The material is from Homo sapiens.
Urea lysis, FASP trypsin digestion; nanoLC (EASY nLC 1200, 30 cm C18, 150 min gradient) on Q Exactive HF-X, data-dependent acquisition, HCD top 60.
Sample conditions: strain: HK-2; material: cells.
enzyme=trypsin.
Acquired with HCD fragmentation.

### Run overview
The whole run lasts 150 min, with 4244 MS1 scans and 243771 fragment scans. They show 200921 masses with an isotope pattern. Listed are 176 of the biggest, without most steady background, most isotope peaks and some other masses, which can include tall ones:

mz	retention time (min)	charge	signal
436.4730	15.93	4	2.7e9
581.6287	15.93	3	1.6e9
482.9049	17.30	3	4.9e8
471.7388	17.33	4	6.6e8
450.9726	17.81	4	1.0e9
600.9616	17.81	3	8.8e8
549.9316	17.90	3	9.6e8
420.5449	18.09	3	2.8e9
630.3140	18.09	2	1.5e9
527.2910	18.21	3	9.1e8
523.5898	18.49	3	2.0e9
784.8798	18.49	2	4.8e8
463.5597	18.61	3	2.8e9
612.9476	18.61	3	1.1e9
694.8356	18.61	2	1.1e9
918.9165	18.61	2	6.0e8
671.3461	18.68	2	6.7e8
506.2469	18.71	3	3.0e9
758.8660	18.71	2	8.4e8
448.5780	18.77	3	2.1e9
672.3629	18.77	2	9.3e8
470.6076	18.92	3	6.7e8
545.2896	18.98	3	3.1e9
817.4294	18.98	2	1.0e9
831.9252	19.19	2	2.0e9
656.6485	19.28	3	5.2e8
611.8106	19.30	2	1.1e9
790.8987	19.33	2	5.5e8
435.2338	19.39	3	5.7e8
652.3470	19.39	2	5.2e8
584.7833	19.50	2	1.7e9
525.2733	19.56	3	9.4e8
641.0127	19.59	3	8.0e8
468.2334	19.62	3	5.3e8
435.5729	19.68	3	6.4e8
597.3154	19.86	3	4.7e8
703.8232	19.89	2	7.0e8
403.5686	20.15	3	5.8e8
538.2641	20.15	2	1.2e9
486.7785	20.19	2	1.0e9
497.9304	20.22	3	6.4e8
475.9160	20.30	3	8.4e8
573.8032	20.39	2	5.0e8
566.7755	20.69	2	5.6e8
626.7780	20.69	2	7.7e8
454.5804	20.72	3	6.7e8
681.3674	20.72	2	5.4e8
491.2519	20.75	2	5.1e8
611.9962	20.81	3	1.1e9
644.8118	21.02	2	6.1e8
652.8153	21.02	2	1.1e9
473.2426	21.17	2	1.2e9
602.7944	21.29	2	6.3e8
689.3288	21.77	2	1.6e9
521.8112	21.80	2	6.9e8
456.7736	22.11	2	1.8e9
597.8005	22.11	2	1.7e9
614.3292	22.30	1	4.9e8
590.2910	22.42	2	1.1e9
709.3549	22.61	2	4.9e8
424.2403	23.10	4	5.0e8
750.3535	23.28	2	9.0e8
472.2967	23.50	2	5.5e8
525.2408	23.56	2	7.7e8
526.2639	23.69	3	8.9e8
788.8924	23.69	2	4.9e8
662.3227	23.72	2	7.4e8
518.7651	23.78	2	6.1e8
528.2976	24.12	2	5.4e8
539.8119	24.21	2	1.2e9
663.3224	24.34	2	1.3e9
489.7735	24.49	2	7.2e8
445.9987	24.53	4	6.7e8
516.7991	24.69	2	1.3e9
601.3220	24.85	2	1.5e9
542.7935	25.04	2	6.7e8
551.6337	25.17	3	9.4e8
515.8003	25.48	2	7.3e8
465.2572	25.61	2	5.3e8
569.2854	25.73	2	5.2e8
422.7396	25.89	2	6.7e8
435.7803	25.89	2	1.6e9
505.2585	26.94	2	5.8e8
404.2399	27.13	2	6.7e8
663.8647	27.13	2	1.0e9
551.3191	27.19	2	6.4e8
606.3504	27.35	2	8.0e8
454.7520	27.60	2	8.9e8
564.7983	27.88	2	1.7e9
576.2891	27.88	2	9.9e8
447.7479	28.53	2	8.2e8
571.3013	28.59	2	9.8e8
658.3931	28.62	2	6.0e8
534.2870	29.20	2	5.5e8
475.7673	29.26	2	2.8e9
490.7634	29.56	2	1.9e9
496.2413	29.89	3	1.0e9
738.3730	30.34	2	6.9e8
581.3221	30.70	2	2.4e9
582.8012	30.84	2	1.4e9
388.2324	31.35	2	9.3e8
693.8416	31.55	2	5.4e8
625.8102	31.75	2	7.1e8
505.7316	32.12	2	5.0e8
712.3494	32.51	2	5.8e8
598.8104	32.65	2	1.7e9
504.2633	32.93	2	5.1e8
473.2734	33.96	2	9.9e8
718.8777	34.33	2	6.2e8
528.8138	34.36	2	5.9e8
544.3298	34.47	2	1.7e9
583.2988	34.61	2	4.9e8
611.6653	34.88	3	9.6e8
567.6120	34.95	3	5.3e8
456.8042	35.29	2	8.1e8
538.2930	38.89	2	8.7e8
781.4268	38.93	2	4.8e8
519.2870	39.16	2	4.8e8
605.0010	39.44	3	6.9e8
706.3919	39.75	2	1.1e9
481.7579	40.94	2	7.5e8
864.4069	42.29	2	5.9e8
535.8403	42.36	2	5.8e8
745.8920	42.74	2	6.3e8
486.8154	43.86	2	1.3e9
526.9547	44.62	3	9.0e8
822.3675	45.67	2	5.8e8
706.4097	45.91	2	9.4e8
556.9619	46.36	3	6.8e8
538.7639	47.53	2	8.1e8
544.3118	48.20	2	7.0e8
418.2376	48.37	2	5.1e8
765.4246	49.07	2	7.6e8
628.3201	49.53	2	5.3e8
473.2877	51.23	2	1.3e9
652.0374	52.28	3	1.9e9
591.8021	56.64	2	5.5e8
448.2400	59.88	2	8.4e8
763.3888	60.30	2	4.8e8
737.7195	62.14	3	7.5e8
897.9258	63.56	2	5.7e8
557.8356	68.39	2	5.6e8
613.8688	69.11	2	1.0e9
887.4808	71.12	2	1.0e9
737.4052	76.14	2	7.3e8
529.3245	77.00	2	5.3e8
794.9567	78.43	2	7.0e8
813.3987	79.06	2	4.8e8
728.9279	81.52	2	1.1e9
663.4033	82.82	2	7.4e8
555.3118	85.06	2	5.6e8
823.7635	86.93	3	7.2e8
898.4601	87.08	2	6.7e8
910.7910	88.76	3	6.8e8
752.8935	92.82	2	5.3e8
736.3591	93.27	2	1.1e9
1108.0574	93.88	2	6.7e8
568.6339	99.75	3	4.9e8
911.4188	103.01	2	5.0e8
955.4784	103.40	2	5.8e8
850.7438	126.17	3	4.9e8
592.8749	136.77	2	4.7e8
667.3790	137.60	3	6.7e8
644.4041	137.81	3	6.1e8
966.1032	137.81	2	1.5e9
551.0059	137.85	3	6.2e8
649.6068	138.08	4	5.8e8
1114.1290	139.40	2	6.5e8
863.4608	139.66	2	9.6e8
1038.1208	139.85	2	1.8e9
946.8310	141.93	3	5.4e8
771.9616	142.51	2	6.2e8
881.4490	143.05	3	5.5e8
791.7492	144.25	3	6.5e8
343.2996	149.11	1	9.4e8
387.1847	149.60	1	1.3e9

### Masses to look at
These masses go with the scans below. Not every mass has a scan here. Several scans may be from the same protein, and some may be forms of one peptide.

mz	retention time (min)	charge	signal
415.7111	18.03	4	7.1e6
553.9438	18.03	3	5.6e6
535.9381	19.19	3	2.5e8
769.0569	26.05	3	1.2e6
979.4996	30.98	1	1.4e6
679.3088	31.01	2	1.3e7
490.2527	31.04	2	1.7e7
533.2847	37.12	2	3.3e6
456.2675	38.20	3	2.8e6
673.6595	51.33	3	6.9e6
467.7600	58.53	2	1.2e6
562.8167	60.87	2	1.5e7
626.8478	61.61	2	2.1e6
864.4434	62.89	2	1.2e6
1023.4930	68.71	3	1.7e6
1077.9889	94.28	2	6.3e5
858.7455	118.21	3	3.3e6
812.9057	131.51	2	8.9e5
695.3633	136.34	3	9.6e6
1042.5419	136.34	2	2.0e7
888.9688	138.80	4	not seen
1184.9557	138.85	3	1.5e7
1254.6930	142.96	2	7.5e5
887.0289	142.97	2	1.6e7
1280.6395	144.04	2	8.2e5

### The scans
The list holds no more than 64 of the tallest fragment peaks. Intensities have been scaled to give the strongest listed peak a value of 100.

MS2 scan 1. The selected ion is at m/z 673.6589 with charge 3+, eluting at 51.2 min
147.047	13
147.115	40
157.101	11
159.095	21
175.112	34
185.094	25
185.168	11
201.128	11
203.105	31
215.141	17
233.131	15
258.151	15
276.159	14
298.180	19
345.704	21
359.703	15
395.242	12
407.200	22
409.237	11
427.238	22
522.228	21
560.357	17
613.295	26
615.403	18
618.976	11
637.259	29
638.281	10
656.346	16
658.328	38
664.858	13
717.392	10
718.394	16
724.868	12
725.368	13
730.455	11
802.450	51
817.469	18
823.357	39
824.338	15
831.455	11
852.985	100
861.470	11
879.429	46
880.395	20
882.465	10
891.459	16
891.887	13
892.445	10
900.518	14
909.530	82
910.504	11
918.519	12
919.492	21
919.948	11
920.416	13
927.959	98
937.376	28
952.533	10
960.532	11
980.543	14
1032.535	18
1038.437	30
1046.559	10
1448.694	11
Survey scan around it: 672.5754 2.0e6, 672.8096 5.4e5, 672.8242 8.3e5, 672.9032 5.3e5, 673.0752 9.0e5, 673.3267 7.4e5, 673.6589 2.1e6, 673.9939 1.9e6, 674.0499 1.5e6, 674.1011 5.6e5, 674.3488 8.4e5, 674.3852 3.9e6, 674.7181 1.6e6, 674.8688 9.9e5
Peak identities: -
Peptide matches: unassigned

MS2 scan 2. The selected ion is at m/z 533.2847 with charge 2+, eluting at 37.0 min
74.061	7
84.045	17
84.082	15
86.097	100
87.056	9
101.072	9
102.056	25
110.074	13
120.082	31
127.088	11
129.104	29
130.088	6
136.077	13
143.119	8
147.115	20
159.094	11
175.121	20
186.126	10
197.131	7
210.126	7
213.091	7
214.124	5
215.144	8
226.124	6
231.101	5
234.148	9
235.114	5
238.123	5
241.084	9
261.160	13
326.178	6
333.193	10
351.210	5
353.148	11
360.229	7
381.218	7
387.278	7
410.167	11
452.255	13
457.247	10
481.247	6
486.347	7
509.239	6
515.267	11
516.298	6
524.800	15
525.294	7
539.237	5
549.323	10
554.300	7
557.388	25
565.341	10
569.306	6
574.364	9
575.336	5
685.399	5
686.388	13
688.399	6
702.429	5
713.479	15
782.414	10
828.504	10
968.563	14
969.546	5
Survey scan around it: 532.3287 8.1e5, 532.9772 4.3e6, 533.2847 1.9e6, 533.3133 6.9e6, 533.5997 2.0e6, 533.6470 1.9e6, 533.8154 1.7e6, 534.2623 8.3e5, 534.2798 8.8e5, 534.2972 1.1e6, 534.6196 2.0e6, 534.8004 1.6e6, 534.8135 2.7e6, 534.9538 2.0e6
Peak identities: imm E-18 = 84.045; imm K-17 = 84.082; imm L/I = 86.097; a(1) = 102.056; imm F = 120.082; y(1)-18 = 129.104; y(1)-17 = 130.088; y(1) = 147.115; a(2) = 231.101; y(2) = 234.148; b(2)-18 = 241.084; y(3) = 381.218; y(4) = 452.255; y(5) = 565.341
Peptide matches: {"EEEIIAFSK": "high"}
Source protein: Septin-10 (SEPTIN10, Q9P0V9)

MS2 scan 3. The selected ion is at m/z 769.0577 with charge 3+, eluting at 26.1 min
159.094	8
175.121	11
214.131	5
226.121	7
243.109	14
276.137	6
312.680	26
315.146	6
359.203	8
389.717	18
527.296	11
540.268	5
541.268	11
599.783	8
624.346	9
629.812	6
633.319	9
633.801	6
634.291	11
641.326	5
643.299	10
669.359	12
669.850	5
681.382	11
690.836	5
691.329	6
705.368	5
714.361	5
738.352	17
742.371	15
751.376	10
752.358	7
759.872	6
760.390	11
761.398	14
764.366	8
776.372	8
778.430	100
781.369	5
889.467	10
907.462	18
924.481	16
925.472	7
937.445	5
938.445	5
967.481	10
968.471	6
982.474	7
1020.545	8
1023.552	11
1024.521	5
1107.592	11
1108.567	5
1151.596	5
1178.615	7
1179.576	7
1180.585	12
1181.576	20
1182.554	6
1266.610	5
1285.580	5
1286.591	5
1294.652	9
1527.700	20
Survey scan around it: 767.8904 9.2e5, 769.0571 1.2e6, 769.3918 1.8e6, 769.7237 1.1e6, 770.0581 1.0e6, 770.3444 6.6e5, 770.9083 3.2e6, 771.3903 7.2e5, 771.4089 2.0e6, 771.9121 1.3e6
Peak identities: y(1) = 175.121; b(2) = 214.131; PQ internal = 226.121; y(6)^2+ = 312.680; y(3) = 359.203; y(8)^2+ = 389.717; y(5) = 527.296; b(11)^2+ = 599.783; y(6) = 624.346; b(12)-18^2+ = 634.291; b(6) = 641.326; b(12)^2+ = 643.299; y(7) = 681.382; b(13)-18^2+ = 690.836; b(13)-17^2+ = 691.329; b(7) = 742.371; y(8)-17 = 761.398; b(14)^2+ = 764.366; y(8) = 778.430; y(9)-18 = 889.467; y(9) = 907.462; b(18)^2+ = 938.445; b(9) = 967.481; y(10) = 1020.545; y(11) = 1107.592; y(12) = 1178.615; b(12) = 1285.580; b(12) isotope = 1286.591; b(14) = 1527.700
Peptide matches: {"GRPGLC(cam)TPQC(cam)ASLEPGPPAPSR": "very high"}
Source protein: Peroxisomal leader peptide-processing protease (TYSND1, Q2T9J0)

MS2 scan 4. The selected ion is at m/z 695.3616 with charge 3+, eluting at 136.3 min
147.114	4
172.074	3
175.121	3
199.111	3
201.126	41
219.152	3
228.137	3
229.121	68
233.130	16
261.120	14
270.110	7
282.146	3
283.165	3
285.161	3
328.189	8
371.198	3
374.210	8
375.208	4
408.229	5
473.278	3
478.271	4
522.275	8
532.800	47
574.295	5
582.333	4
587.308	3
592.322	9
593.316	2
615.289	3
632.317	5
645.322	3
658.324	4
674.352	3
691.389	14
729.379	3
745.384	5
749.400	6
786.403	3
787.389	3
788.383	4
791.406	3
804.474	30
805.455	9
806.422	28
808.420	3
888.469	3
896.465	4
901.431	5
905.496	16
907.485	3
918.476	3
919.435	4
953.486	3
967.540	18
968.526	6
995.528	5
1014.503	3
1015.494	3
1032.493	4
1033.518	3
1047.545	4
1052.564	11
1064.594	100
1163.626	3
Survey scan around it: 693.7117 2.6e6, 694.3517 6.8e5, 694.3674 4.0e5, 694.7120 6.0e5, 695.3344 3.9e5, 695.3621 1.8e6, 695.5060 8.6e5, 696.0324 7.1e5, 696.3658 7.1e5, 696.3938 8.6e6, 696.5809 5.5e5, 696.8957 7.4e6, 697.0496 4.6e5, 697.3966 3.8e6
Peak identities: y(1) = 147.114; b(3)-18 = 270.110; y(6)^2+ = 375.208; y(3) = 408.229; y(4) = 522.275; y(6) = 749.400; y(14)-17^2+ = 791.406; y(7) = 806.422; y(8)-17 = 888.469; y(8) = 905.496; b(9) = 919.435; b(10)-18 = 1014.503; b(10)-17 = 1015.494; b(10) = 1032.493; y(9) = 1052.564
Peptide matches: {"GTEPTTAFNLFVGNLNFNK": "high"}
Source protein: Nucleolin (NCL, P19338)

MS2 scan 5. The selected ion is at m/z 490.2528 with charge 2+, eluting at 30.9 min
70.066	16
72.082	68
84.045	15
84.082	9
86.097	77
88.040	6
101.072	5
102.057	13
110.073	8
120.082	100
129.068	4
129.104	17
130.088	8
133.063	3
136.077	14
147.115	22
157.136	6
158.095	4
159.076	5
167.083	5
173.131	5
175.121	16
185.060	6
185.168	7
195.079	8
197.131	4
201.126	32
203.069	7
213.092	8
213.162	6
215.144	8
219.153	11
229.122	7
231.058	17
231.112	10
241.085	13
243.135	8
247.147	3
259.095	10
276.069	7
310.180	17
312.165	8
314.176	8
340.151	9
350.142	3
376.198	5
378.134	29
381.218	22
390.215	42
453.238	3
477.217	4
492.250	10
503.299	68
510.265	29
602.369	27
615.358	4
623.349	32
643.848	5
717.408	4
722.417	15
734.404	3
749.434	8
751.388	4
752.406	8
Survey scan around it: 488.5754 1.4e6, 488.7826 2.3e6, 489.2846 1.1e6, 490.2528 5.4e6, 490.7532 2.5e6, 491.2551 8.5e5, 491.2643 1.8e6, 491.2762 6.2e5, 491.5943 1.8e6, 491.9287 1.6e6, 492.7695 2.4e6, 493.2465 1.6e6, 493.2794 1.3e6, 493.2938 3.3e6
Peak identities: imm V = 72.082; imm L/I = 86.097; a(1) = 88.040; imm F = 120.082; y(1)-17 = 158.095; y(1) = 175.121; VL-28 internal = 185.168; a(2) = 203.069; VL internal = 213.162; FV-28 internal = 219.153; FV internal = 247.147; a(3) = 350.142; b(3) = 378.134; y(4) = 390.215; y(5) = 503.299; y(6) = 602.369; y(7) = 749.434
Peptide matches: {"DDFVLGSAR": "very high"}
Source protein: PRA1 family protein 2 (PRAF2, O60831)

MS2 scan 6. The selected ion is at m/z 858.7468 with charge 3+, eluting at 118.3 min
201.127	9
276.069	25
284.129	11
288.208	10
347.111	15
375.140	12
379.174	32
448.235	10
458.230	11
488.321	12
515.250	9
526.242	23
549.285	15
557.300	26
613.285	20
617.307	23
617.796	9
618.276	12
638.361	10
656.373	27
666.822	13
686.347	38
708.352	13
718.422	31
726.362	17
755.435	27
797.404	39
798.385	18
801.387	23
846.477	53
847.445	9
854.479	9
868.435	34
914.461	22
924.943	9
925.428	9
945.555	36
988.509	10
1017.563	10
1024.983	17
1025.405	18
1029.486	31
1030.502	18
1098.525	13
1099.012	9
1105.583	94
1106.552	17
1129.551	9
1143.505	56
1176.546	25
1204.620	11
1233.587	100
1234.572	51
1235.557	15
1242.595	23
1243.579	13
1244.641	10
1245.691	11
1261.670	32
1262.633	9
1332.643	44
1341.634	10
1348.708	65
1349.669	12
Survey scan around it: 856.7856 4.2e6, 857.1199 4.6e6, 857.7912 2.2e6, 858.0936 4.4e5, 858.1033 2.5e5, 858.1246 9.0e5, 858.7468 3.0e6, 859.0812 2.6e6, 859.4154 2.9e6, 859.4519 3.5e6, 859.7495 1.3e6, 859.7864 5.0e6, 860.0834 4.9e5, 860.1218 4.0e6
Peak identities: b(3) = 379.174; y(3) = 448.235; y(8)^2+ = 515.250; b(4) = 526.242; y(4) = 549.285; b(5) = 613.285; y(11)^2+ = 666.822; y(5) = 686.347; b(6)-18 = 708.352; b(6) = 726.362; b(7) = 797.404; y(6) = 801.387; b(8) = 868.435; y(7) = 914.461; y(16)^2+ = 924.943; y(18)^2+ = 1024.983; y(8) = 1029.486; y(19)^2+ = 1098.525; b(10) = 1143.505; y(9) = 1176.546; y(10) = 1233.587; y(11) = 1332.643; b(12) = 1341.634
Peptide matches: {"(ac)-AQHFSLAAC(cam)DVVGFDLDHTLC(cam)R": "very high"}
Source protein: 5'-nucleotidase domain-containing protein 1 (NT5DC1, Q5TFE4)

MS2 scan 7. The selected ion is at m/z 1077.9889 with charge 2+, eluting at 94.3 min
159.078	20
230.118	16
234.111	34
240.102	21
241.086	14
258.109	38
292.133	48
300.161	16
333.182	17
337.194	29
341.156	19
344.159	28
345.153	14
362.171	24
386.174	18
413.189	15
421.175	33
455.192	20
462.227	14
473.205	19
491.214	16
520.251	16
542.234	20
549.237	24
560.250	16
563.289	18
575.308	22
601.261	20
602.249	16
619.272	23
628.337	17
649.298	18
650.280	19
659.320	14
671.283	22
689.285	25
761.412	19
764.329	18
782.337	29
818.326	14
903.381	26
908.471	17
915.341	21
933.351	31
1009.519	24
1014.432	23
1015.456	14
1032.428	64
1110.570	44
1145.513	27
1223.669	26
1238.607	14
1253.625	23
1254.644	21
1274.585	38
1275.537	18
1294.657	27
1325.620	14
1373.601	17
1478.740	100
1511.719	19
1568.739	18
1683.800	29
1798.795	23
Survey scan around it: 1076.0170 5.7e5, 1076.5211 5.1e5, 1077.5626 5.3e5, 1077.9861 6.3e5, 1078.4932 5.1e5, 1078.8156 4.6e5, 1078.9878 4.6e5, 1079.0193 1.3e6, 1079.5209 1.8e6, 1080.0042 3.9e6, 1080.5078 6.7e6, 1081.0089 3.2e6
Peak identities: y(3) = 234.111; b(3) = 300.161; y(4)-18 = 344.159; y(4) = 362.171; b(4)-18 = 413.189; YQE internal = 421.175; y(5)-18 = 473.205; y(5) = 491.214; b(5)-18 = 542.234; YQEQ internal = 549.237; b(5) = 560.250; y(6)-18 = 601.261; y(6)-17 = 602.249; y(6) = 619.272; b(6)-18 = 671.283; b(6) = 689.285; y(7)-18 = 764.329; y(7) = 782.337; b(7) = 818.326; b(8)-18 = 915.341; b(8) = 933.351; b(9) = 1032.428; b(10) = 1145.513
Peptide matches: {"ELGMEEEDVIEVYQEQTGG": "very high"}
Source protein: Small ubiquitin-related modifier 1 (SUMO1, P63165)

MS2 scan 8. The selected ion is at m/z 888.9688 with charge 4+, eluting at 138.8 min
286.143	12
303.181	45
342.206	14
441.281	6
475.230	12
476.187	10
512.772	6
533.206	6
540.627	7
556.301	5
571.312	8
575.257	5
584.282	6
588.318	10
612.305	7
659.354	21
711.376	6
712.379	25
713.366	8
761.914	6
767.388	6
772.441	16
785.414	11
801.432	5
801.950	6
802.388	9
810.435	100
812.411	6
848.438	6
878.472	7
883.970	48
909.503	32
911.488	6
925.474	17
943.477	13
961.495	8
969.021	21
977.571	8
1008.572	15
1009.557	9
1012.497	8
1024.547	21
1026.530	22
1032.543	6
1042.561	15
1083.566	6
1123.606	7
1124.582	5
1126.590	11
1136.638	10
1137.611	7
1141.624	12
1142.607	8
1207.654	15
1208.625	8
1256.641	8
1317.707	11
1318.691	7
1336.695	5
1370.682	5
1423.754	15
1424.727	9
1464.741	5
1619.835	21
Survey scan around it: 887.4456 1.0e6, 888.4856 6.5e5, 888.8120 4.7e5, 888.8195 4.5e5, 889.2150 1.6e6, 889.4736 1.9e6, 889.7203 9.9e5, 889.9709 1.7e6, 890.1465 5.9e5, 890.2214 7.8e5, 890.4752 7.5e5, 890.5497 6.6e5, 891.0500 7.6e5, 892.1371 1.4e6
Peak identities: y(5)-17^2+ = 286.143; y(2) = 303.181; b(3) = 342.206; b(4) = 441.281; y(4) = 475.230; C(cam)SLD internal = 476.187; y(15)^3+ = 540.627; b(5) = 556.301; y(5) = 588.318; PVSEAQ internal = 612.305; y(6) = 659.354; y(13)^2+ = 712.379; y(14)^2+ = 761.914; b(7)-18 = 767.388; y(7) = 772.441; b(7) = 785.414; y(15)-18^2+ = 801.432; y(15)^2+ = 810.435; y(16)^2+ = 883.970; y(8) = 909.503; b(9)-18 = 925.474; b(9) = 943.477; y(18)^2+ = 969.021; y(9) = 1008.572; b(10)-18 = 1024.547; y(19)^2+ = 1026.530; b(10) = 1042.561; b(11)-18 = 1123.606; b(11)-17 = 1124.582; y(21)^2+ = 1126.590; y(10) = 1136.638; b(11) = 1141.624; y(11) = 1207.654; y(12)-18 = 1318.691; y(12) = 1336.695; b(13)-18 = 1370.682; y(13) = 1423.754; y(15) = 1619.835
Peptide matches: {"VLEVDTQGTVVC(cam)SLDGLFPVSEAQVHLALGDQR": "very high"}
Source protein: Intercellular adhesion molecule 1 (ICAM1, P05362)

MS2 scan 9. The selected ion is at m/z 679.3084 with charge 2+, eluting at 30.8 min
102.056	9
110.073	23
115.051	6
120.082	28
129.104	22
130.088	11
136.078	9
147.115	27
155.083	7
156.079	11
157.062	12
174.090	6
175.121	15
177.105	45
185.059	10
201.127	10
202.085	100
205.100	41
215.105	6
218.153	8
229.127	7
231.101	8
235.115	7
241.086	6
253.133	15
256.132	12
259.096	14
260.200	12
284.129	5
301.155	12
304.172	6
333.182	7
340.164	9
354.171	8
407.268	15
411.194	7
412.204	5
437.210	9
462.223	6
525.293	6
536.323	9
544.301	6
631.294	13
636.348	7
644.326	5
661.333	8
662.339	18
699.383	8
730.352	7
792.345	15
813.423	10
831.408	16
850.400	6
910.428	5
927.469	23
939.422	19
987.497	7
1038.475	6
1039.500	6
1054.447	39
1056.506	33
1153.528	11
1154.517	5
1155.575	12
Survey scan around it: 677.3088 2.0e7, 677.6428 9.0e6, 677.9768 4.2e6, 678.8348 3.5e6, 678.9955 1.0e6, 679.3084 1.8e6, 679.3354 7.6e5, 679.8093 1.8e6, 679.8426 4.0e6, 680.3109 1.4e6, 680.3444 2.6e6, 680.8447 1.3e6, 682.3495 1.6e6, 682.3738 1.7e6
Peak identities: imm E = 102.056; imm F = 120.082; y(1)-18 = 129.104; y(1)-17 = 130.088; y(1) = 147.115; a(2) = 177.105; y(2)-17 = 201.127; b(2) = 205.100; y(2) = 218.153; b(3) = 304.172; y(3) = 333.182; y(4) = 462.223; y(7) = 792.345; y(8) = 939.422; y(9) = 1054.447; y(10) = 1153.528
Peptide matches: {"GFVDFNSEEDAK": "very high"}
Source protein: Nucleolin (NCL, P19338)

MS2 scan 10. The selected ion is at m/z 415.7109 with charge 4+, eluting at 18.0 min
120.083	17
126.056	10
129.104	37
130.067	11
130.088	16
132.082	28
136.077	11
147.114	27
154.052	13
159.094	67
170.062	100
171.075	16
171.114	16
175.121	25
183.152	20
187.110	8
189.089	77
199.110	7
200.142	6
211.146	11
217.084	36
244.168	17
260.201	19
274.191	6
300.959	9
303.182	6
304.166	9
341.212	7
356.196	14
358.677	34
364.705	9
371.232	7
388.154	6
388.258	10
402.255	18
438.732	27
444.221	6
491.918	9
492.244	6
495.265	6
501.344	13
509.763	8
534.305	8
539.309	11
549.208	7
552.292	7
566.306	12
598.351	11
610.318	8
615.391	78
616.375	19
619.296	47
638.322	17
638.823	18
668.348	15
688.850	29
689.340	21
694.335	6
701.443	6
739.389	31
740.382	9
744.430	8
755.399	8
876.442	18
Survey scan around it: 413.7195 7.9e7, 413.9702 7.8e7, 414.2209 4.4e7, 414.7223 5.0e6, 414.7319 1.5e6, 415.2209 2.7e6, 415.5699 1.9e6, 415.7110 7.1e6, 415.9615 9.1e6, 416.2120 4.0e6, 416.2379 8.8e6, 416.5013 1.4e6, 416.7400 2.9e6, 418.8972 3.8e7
Peak identities: imm W = 159.094; y(1) = 175.121; y(2) = 274.191; y(3) = 402.255; y(7)^2+ = 438.732; y(13)^3+ = 491.918; y(8)^2+ = 495.265; y(4) = 539.309; y(9)^2+ = 552.292; y(11)^2+ = 638.322; y(11)^2+ isotope = 638.823; y(5) = 668.348; y(12)^2+ = 688.850; y(6) = 739.389; y(7) = 876.442
Peptide matches: {"WPTGDNIHAEHQVR": "very high"}
Source protein: Pumilio homolog 1 (PUM1, Q14671)

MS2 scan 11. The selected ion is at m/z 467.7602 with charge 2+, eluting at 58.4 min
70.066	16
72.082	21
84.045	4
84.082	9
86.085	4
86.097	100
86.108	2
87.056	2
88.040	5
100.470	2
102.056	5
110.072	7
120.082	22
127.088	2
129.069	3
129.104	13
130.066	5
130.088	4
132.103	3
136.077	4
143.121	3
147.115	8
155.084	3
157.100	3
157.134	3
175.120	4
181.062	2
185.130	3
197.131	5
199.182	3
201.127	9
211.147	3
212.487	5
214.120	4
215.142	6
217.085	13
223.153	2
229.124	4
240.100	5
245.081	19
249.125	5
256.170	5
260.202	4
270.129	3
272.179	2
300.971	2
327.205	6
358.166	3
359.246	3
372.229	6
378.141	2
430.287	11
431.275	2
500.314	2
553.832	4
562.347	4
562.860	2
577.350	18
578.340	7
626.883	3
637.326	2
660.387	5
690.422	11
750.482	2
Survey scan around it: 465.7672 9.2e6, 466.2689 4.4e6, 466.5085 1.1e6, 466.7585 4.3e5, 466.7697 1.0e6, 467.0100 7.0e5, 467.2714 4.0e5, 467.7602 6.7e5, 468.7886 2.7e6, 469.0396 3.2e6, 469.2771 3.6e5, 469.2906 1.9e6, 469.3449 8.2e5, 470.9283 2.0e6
Peak identities: imm E-18 = 84.045; imm L/I = 86.097; a(1) = 88.040; imm E = 102.056; imm F = 120.082; AL-28 internal = 157.134; y(1) = 175.120; AL internal = 185.130; a(2) = 217.085; b(2) = 245.081; ALA internal = 256.170; b(3) = 358.166; y(3) = 359.246; y(4) = 430.287; y(5) = 577.350; y(6) = 690.422
Peptide matches: {"DELFALAR": "moderate"}
Source protein: NGFI-A-binding protein 1 (NAB1, Q13506), if the peptide is right

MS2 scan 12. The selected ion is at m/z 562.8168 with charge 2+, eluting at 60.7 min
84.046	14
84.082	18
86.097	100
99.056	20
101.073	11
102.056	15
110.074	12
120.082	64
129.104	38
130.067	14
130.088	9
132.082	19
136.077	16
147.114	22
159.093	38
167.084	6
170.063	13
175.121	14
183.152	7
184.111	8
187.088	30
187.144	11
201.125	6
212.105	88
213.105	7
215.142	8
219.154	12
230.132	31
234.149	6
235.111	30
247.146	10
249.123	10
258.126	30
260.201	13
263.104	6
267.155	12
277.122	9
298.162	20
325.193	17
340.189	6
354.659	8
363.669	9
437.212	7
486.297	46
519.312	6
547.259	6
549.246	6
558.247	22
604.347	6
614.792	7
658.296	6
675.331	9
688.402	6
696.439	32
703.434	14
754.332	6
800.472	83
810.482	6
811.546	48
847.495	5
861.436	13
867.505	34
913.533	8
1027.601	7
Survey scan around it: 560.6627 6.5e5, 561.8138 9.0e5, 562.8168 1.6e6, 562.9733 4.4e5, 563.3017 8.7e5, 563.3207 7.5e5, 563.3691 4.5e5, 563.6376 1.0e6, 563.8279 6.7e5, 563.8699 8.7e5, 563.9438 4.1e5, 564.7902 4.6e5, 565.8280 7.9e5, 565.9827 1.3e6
Peak identities: imm E-18 = 84.046; imm K-17 = 84.082; imm L/I = 86.097; imm E = 102.056; y(1)-18 = 129.104; y(1)-17 = 130.088; y(1) = 147.114; imm W = 159.093; a(2) = 230.132; b(2) = 258.126; y(2) = 260.201; NPL internal = 325.193; LPE internal = 340.189; y(4) = 486.297; y(6) = 696.439; y(7) = 810.482; y(8) = 867.505
Peptide matches: {"AWGNPLPELK": "very high"}
Source protein: Intercellular adhesion molecule 1 (ICAM1, P05362)

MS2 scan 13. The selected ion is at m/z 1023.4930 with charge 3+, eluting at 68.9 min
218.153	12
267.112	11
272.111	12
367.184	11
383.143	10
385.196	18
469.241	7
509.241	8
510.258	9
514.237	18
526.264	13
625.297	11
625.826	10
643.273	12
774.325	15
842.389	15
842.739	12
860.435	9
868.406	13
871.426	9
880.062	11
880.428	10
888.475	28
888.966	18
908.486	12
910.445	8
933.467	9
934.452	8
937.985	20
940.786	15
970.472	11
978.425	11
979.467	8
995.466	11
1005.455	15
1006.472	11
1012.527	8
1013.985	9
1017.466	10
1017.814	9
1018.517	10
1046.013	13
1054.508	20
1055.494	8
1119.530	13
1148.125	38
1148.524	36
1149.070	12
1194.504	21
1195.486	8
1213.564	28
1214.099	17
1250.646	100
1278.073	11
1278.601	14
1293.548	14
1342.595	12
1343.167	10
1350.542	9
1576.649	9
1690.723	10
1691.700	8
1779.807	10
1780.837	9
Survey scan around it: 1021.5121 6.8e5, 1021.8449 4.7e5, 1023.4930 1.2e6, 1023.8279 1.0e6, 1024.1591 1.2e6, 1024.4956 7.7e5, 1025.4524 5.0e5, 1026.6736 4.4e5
Peak identities: y(2) = 218.153; b(2) = 272.111; b(3)-18 = 367.184; b(3) = 385.196; PENK internal = 469.241; y(4) = 510.258; b(4) = 514.237; y(11)^2+ = 625.826; b(5) = 643.273; b(6) = 774.325; y(7) = 868.406; y(17)^2+ = 937.985; b(8) = 978.425; precursor-18^3+ = 1017.466; precursor-17^3+ = 1017.814; y(19)^2+ = 1046.013; y(9) = 1054.508; y(20)^2+ = 1119.530; b(10) = 1194.504; y(22)^2+ = 1213.564; y(11) = 1250.646; b(11) = 1293.548; b(14) = 1576.649; b(15) = 1690.723
Peptide matches: {"C(pyrocam)KLEEMGFTDVGPENKPVSVQETYEAK": "moderate"}
Source protein: Septin-10 (SEPTIN10, Q9P0V9), if the peptide is right

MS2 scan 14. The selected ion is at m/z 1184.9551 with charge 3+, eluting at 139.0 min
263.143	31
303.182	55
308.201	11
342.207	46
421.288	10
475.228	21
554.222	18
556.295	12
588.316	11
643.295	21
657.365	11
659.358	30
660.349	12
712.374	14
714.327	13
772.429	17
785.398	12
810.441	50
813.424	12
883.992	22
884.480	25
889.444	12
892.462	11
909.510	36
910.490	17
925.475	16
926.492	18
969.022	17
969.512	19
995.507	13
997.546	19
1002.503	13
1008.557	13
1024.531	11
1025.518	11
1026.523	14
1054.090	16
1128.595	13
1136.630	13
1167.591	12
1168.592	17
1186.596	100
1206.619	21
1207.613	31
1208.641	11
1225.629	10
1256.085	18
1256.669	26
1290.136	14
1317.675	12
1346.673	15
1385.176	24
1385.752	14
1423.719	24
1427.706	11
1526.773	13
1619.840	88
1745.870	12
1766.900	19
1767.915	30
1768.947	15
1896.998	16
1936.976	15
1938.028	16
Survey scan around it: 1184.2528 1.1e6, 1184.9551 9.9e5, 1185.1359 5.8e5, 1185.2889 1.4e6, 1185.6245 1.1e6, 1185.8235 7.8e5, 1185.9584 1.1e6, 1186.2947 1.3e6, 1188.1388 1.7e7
Same neutral mass as scan 8, in a different charge state and at about the same time. Recurring here: scan 8's y(8), y(9), y(10), y(13)^2+, y(15), y(15)^2+, y(18)^2+ and y(19)^2+.
Peak identities: y(2) = 303.182; b(3) = 342.207; y(4) = 475.228; b(5) = 556.295; y(5) = 588.316; y(6) = 659.358; y(12)-17^2+ = 660.349; y(13)^2+ = 712.374; y(7) = 772.429; b(7) = 785.398; y(15)^2+ = 810.441; y(8)-17 = 892.462; y(8) = 909.510; b(9)-18 = 925.475; y(18)^2+ = 969.022; y(9) = 1008.557; b(10)-18 = 1024.531; b(10)-17 = 1025.518; y(19)^2+ = 1026.523; y(10) = 1136.630; y(22)^2+ = 1206.619; y(13) = 1423.719; y(15) = 1619.840; y(16) = 1766.900; y(16) isotope = 1767.915
Peptide matches: {"VLEVDTQGTVVC(cam)SLDGLFPVSEAQVHLALGDQR": "very high"}
Source protein: Intercellular adhesion molecule 1 (ICAM1, P05362)

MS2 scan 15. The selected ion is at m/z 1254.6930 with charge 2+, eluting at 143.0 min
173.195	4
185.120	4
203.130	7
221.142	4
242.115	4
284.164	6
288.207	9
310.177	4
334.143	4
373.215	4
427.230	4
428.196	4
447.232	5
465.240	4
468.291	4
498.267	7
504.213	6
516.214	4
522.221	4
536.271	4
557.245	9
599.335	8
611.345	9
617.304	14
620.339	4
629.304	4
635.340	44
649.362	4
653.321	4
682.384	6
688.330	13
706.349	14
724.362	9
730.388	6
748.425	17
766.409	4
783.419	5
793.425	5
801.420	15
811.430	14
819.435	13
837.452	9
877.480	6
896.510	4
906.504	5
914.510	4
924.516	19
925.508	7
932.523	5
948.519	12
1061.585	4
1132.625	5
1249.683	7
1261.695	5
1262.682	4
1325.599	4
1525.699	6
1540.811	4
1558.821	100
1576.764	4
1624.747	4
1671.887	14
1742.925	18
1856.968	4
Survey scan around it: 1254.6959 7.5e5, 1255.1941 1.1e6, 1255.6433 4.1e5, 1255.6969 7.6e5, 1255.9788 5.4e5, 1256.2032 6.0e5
Peak identities: b(3)-18 = 284.164; y(2) = 310.177; b(4)-18 = 447.232; b(4) = 465.240; PSIEAI internal = 611.345; y(5) = 635.340; b(6) = 653.321; y(6) = 748.425; b(7) = 766.409; b(8)-18 = 819.435; y(7) = 877.480; b(9)-18 = 932.523; y(8) = 948.519; y(9) = 1061.585; y(10) = 1132.625; y(14)-18 = 1540.811; y(14) = 1558.821; y(15) = 1671.887; y(16) = 1742.925
Peptide matches: {"ISTYSTIAIPSIEAIAELPLDYK": "very high"}
Source protein: 5'-nucleotidase domain-containing protein 1 (NT5DC1, Q5TFE4)

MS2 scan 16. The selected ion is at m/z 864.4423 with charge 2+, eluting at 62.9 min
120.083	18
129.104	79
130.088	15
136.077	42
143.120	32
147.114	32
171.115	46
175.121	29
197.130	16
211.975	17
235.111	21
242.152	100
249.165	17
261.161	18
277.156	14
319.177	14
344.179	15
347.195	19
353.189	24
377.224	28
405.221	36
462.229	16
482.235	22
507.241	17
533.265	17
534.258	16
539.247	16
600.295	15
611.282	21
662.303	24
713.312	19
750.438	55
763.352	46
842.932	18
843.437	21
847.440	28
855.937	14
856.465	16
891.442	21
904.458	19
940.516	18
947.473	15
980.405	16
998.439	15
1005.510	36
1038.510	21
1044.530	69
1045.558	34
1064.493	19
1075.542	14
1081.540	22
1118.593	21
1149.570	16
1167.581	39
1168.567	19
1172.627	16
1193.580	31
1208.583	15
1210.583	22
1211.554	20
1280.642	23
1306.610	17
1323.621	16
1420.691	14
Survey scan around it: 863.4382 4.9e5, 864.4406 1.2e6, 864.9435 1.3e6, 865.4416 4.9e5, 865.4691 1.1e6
Peak identities: -
Peptide matches: unidentified

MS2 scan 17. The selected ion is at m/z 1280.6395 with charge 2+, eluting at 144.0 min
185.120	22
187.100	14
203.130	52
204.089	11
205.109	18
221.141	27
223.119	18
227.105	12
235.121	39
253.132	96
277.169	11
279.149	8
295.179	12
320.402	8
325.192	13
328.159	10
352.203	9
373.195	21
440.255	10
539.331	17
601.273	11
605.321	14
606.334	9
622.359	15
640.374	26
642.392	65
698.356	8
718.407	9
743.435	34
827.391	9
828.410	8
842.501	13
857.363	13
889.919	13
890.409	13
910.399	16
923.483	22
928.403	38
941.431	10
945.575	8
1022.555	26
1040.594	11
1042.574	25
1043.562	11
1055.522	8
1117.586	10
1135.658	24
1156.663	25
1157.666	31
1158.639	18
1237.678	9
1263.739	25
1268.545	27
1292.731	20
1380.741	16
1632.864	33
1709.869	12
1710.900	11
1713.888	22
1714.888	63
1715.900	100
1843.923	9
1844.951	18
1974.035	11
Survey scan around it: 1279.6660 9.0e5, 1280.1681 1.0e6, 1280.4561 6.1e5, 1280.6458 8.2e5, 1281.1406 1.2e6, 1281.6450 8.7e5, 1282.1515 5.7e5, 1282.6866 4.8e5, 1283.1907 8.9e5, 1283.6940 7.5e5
Peak identities: y(2)-18 = 235.121; y(2) = 253.132; b(3) = 328.159; y(3) = 352.203; b(8) = 857.363; b(9)-18 = 910.399; b(9) = 928.403; b(12) = 1268.545; y(11) = 1292.731; y(14) = 1632.864
Peptide matches: {"TPEPESSEAPQDPLNWFGILVPH": "low"}
Source protein: Vacuolar ATPase assembly protein VMA22 (VMA22, Q96NT0), if the peptide is right

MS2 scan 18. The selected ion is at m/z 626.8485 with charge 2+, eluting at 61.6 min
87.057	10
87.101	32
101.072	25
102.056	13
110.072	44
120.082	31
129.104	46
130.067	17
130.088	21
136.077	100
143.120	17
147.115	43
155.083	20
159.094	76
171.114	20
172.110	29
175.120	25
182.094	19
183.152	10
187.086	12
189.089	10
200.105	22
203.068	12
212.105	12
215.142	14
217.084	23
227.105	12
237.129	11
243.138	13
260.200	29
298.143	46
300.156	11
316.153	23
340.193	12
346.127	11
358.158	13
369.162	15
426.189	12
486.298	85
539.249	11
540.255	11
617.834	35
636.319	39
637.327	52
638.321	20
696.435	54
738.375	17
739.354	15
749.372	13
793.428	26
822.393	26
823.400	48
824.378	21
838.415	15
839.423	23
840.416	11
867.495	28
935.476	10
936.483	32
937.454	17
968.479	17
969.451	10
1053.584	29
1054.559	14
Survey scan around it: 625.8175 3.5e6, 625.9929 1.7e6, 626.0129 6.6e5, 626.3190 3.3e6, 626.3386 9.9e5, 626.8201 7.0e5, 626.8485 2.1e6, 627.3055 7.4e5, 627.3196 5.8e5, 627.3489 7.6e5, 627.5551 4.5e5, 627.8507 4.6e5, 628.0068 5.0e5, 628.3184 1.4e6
Compared with scan 12, the neutral mass is about 128.06 Da heavier. Recurring here: scan 12's y(1), y(2), y(4) and y(6).
Peak identities: imm N = 87.057; a(1) = 101.072; imm E = 102.056; y(1)-18 = 129.104; y(1)-17 = 130.088; y(1) = 147.115; imm W = 159.094; a(2) = 172.110; b(2)-18 = 182.094; b(2) = 200.105; y(2) = 260.200; LPE internal = 340.193; WGN internal = 358.158; b(3)-17 = 369.162; y(4) = 486.298; precursor-18^2+ = 617.834; y(6) = 696.435; y(9) = 1053.584
Peptide matches: {"QAWGNPLPELK": "very high"}
Source protein: Intercellular adhesion molecule 1 (ICAM1, P05362)

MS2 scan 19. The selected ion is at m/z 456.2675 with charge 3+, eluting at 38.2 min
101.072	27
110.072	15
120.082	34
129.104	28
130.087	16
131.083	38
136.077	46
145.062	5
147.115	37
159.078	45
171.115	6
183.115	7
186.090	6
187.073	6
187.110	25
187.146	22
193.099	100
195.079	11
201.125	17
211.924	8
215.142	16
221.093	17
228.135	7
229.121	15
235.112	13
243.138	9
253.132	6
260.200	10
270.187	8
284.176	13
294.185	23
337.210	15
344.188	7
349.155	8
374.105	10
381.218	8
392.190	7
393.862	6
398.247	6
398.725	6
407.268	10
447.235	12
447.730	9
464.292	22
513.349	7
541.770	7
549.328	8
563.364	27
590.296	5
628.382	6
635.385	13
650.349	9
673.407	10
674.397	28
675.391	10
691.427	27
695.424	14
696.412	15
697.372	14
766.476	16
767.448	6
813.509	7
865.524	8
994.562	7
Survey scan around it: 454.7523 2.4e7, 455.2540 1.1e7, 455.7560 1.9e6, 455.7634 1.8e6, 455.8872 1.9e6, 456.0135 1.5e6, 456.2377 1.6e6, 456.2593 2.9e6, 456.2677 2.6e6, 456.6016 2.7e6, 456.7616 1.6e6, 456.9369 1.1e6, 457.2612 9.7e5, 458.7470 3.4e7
Peak identities: imm Q = 101.072; imm H = 110.072; y(1)-18 = 129.104; y(1)-17 = 130.087; a(2) = 131.083; y(1) = 147.115; b(2) = 159.078; y(2) = 284.176; y(6) = 695.424; y(7) = 766.476; y(8) = 865.524; y(9) = 994.562
Peptide matches: {"SATLEVAGQLIHK": "very high"}
Source protein: Intercellular adhesion molecule 1 (ICAM1, P05362)

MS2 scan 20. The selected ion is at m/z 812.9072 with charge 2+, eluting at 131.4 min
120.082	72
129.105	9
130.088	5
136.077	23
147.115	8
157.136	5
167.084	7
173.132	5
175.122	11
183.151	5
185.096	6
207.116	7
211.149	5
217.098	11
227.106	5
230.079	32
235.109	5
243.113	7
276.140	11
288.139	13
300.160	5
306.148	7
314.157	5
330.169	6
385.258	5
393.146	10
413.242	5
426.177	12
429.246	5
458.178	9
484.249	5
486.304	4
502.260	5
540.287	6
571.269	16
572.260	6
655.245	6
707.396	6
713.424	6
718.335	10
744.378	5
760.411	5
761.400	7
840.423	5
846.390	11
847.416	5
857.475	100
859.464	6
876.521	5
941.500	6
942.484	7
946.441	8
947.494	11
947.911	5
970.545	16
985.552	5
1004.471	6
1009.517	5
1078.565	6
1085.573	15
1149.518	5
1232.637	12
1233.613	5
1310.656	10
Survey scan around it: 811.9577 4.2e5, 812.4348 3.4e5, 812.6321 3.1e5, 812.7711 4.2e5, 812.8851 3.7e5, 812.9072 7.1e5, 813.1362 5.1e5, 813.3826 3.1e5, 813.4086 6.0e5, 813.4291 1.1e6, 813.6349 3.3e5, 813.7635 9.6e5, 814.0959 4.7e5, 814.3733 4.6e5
Peak identities: imm F = 120.082; imm Y = 136.077; b(2) = 230.079; b(3) = 393.146; b(5) = 655.245; y(7) = 760.411; y(8) = 857.475; y(9) = 970.545; y(10) = 1085.573; y(11) = 1232.637
Peptide matches: {"DNYFDLPGALLC(cam)AR": "high"}
Source protein: 5'-nucleotidase domain-containing protein 1 (NT5DC1, Q5TFE4)

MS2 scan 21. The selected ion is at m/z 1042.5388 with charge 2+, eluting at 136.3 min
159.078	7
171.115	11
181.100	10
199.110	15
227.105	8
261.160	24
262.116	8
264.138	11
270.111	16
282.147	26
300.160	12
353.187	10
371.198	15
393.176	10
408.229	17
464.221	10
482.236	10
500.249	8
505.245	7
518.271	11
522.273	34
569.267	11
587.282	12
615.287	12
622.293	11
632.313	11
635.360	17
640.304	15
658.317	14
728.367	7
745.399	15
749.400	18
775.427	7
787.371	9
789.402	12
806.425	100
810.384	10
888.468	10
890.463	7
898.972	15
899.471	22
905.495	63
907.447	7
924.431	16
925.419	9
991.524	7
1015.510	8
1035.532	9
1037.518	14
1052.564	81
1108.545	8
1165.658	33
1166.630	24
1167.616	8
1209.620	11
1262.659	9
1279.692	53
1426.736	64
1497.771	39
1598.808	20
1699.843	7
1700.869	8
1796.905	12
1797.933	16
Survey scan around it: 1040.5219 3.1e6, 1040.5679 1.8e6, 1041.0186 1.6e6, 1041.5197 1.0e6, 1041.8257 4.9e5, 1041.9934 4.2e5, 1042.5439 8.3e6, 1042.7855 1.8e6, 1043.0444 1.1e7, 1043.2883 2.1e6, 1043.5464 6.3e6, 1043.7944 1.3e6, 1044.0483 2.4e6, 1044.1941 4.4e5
Same neutral mass as scan 4, at another charge and at about the same time. Recurring here: scan 4's y(3), y(4), y(6), y(7), y(8) and y(9).
Peak identities: b(2) = 159.078; PT-28 internal = 171.115; PT-18 internal = 181.100; PT internal = 199.110; EP internal = 227.105; y(2) = 261.160; b(3)-18 = 270.111; PTT-18 internal = 282.147; PTT internal = 300.160; PTTA internal = 371.198; y(3) = 408.229; y(4)-17 = 505.245; y(9)-17^2+ = 518.271; y(4) = 522.273; b(6)-18 = 569.267; b(6) = 587.282; PTTAFN internal = 632.313; y(5) = 635.360; b(7)-18 = 640.304; b(7) = 658.317; y(6) = 749.400; b(8)-18 = 787.371; y(7)-17 = 789.402; y(7) = 806.425; y(8)-17 = 888.468; y(16)-17^2+ = 890.463; y(16)^2+ = 898.972; y(16)^2+ isotope = 899.471; y(8) = 905.495; y(9)-17 = 1035.532; y(9) = 1052.564; y(10) = 1165.658; y(11)-17 = 1262.659; y(11) = 1279.692; y(12) = 1426.736
Peptide matches: {"GTEPTTAFNLFVGNLNFNK": "very high"}
Source protein: Nucleolin (NCL, P19338)

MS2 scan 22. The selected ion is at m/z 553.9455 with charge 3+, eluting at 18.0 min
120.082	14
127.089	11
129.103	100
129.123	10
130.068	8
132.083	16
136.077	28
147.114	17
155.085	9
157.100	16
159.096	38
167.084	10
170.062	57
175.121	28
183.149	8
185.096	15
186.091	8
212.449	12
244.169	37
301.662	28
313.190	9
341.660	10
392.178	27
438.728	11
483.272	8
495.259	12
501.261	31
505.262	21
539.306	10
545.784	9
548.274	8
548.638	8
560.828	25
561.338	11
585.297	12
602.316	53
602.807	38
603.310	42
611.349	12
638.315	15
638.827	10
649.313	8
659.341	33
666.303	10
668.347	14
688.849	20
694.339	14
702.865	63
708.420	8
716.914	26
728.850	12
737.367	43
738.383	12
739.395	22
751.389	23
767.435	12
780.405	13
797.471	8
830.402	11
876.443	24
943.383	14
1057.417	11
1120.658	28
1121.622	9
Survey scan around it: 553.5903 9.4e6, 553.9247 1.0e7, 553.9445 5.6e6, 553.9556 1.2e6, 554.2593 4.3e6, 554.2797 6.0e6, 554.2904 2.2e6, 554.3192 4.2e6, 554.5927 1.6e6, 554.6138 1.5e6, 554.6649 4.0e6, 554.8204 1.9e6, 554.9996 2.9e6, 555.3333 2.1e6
Same neutral mass as scan 10, at another charge and at about the same time. Recurring here: scan 10's y(4), y(5), y(6), y(7), y(7)^2+, y(8)^2+, y(11)^2+ and y(12)^2+.
Peak identities: y(1) = 175.121; y(7)^2+ = 438.728; y(8)^2+ = 495.259; y(4) = 539.306; y(11)^2+ = 638.315; y(5) = 668.347; y(12)^2+ = 688.849; y(13)-17^2+ = 728.850; y(13)^2+ = 737.367; y(6) = 739.395; precursor^2+ = 830.402; y(7) = 876.443
Peptide matches: {"WPTGDNIHAEHQVR": "very high"}
Source protein: Pumilio homolog 1 (PUM1, Q14671)

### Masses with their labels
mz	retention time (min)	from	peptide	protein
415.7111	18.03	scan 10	WPTGDNIHAEHQVR	PUM1
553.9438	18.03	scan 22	WPTGDNIHAEHQVR	PUM1
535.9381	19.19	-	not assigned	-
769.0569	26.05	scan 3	GRPGLC(cam)TPQC(cam)ASLEPGPPAPSR	TYSND1
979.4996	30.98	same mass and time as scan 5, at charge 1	DDFVLGSAR	PRAF2
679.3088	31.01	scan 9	GFVDFNSEEDAK	NCL
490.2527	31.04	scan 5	DDFVLGSAR	PRAF2
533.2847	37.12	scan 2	EEEIIAFSK	SEPTIN10
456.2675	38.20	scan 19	SATLEVAGQLIHK	ICAM1
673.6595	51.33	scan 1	not assigned	-
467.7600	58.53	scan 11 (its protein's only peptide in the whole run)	DELFALAR (uncertain)	NAB1, if the peptide is right (rests on one peptide)
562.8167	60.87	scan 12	AWGNPLPELK	ICAM1
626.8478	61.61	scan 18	QAWGNPLPELK	ICAM1
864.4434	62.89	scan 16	not assigned	-
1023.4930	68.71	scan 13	C(pyrocam)KLEEMGFTDVGPENKPVSVQETYEAK (uncertain)	SEPTIN10, if the peptide is right
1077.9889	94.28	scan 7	ELGMEEEDVIEVYQEQTGG	SUMO1
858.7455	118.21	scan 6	(ac)-AQHFSLAAC(cam)DVVGFDLDHTLC(cam)R	NT5DC1
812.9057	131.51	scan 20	DNYFDLPGALLC(cam)AR	NT5DC1
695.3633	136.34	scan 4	GTEPTTAFNLFVGNLNFNK	NCL
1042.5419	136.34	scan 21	GTEPTTAFNLFVGNLNFNK	NCL
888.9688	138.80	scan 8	VLEVDTQGTVVC(cam)SLDGLFPVSEAQVHLALGDQR	ICAM1
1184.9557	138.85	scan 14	VLEVDTQGTVVC(cam)SLDGLFPVSEAQVHLALGDQR	ICAM1
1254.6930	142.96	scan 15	ISTYSTIAIPSIEAIAELPLDYK	NT5DC1
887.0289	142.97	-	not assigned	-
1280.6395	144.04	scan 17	TPEPESSEAPQDPLNWFGILVPH (uncertain)	VMA22, if the peptide is right

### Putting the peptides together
- Scans 4, 9 and 21: 2 peptides of Nucleolin (NCL, P19338). These scans cover residues 300-318 and 613-624 of its 710 residues.
- Scans 6, 15 and 20: 3 peptides of 5'-nucleotidase domain-containing protein 1 (NT5DC1, Q5TFE4). These scans cover residues 2-23, 128-141 and 402-424 of its 455 residues.
- Scans 8, 12, 14, 18 and 19: 4 peptides of Intercellular adhesion molecule 1 (ICAM1, P05362). These scans cover residues 226-258, 372-384 and 420-430 of its 532 residues.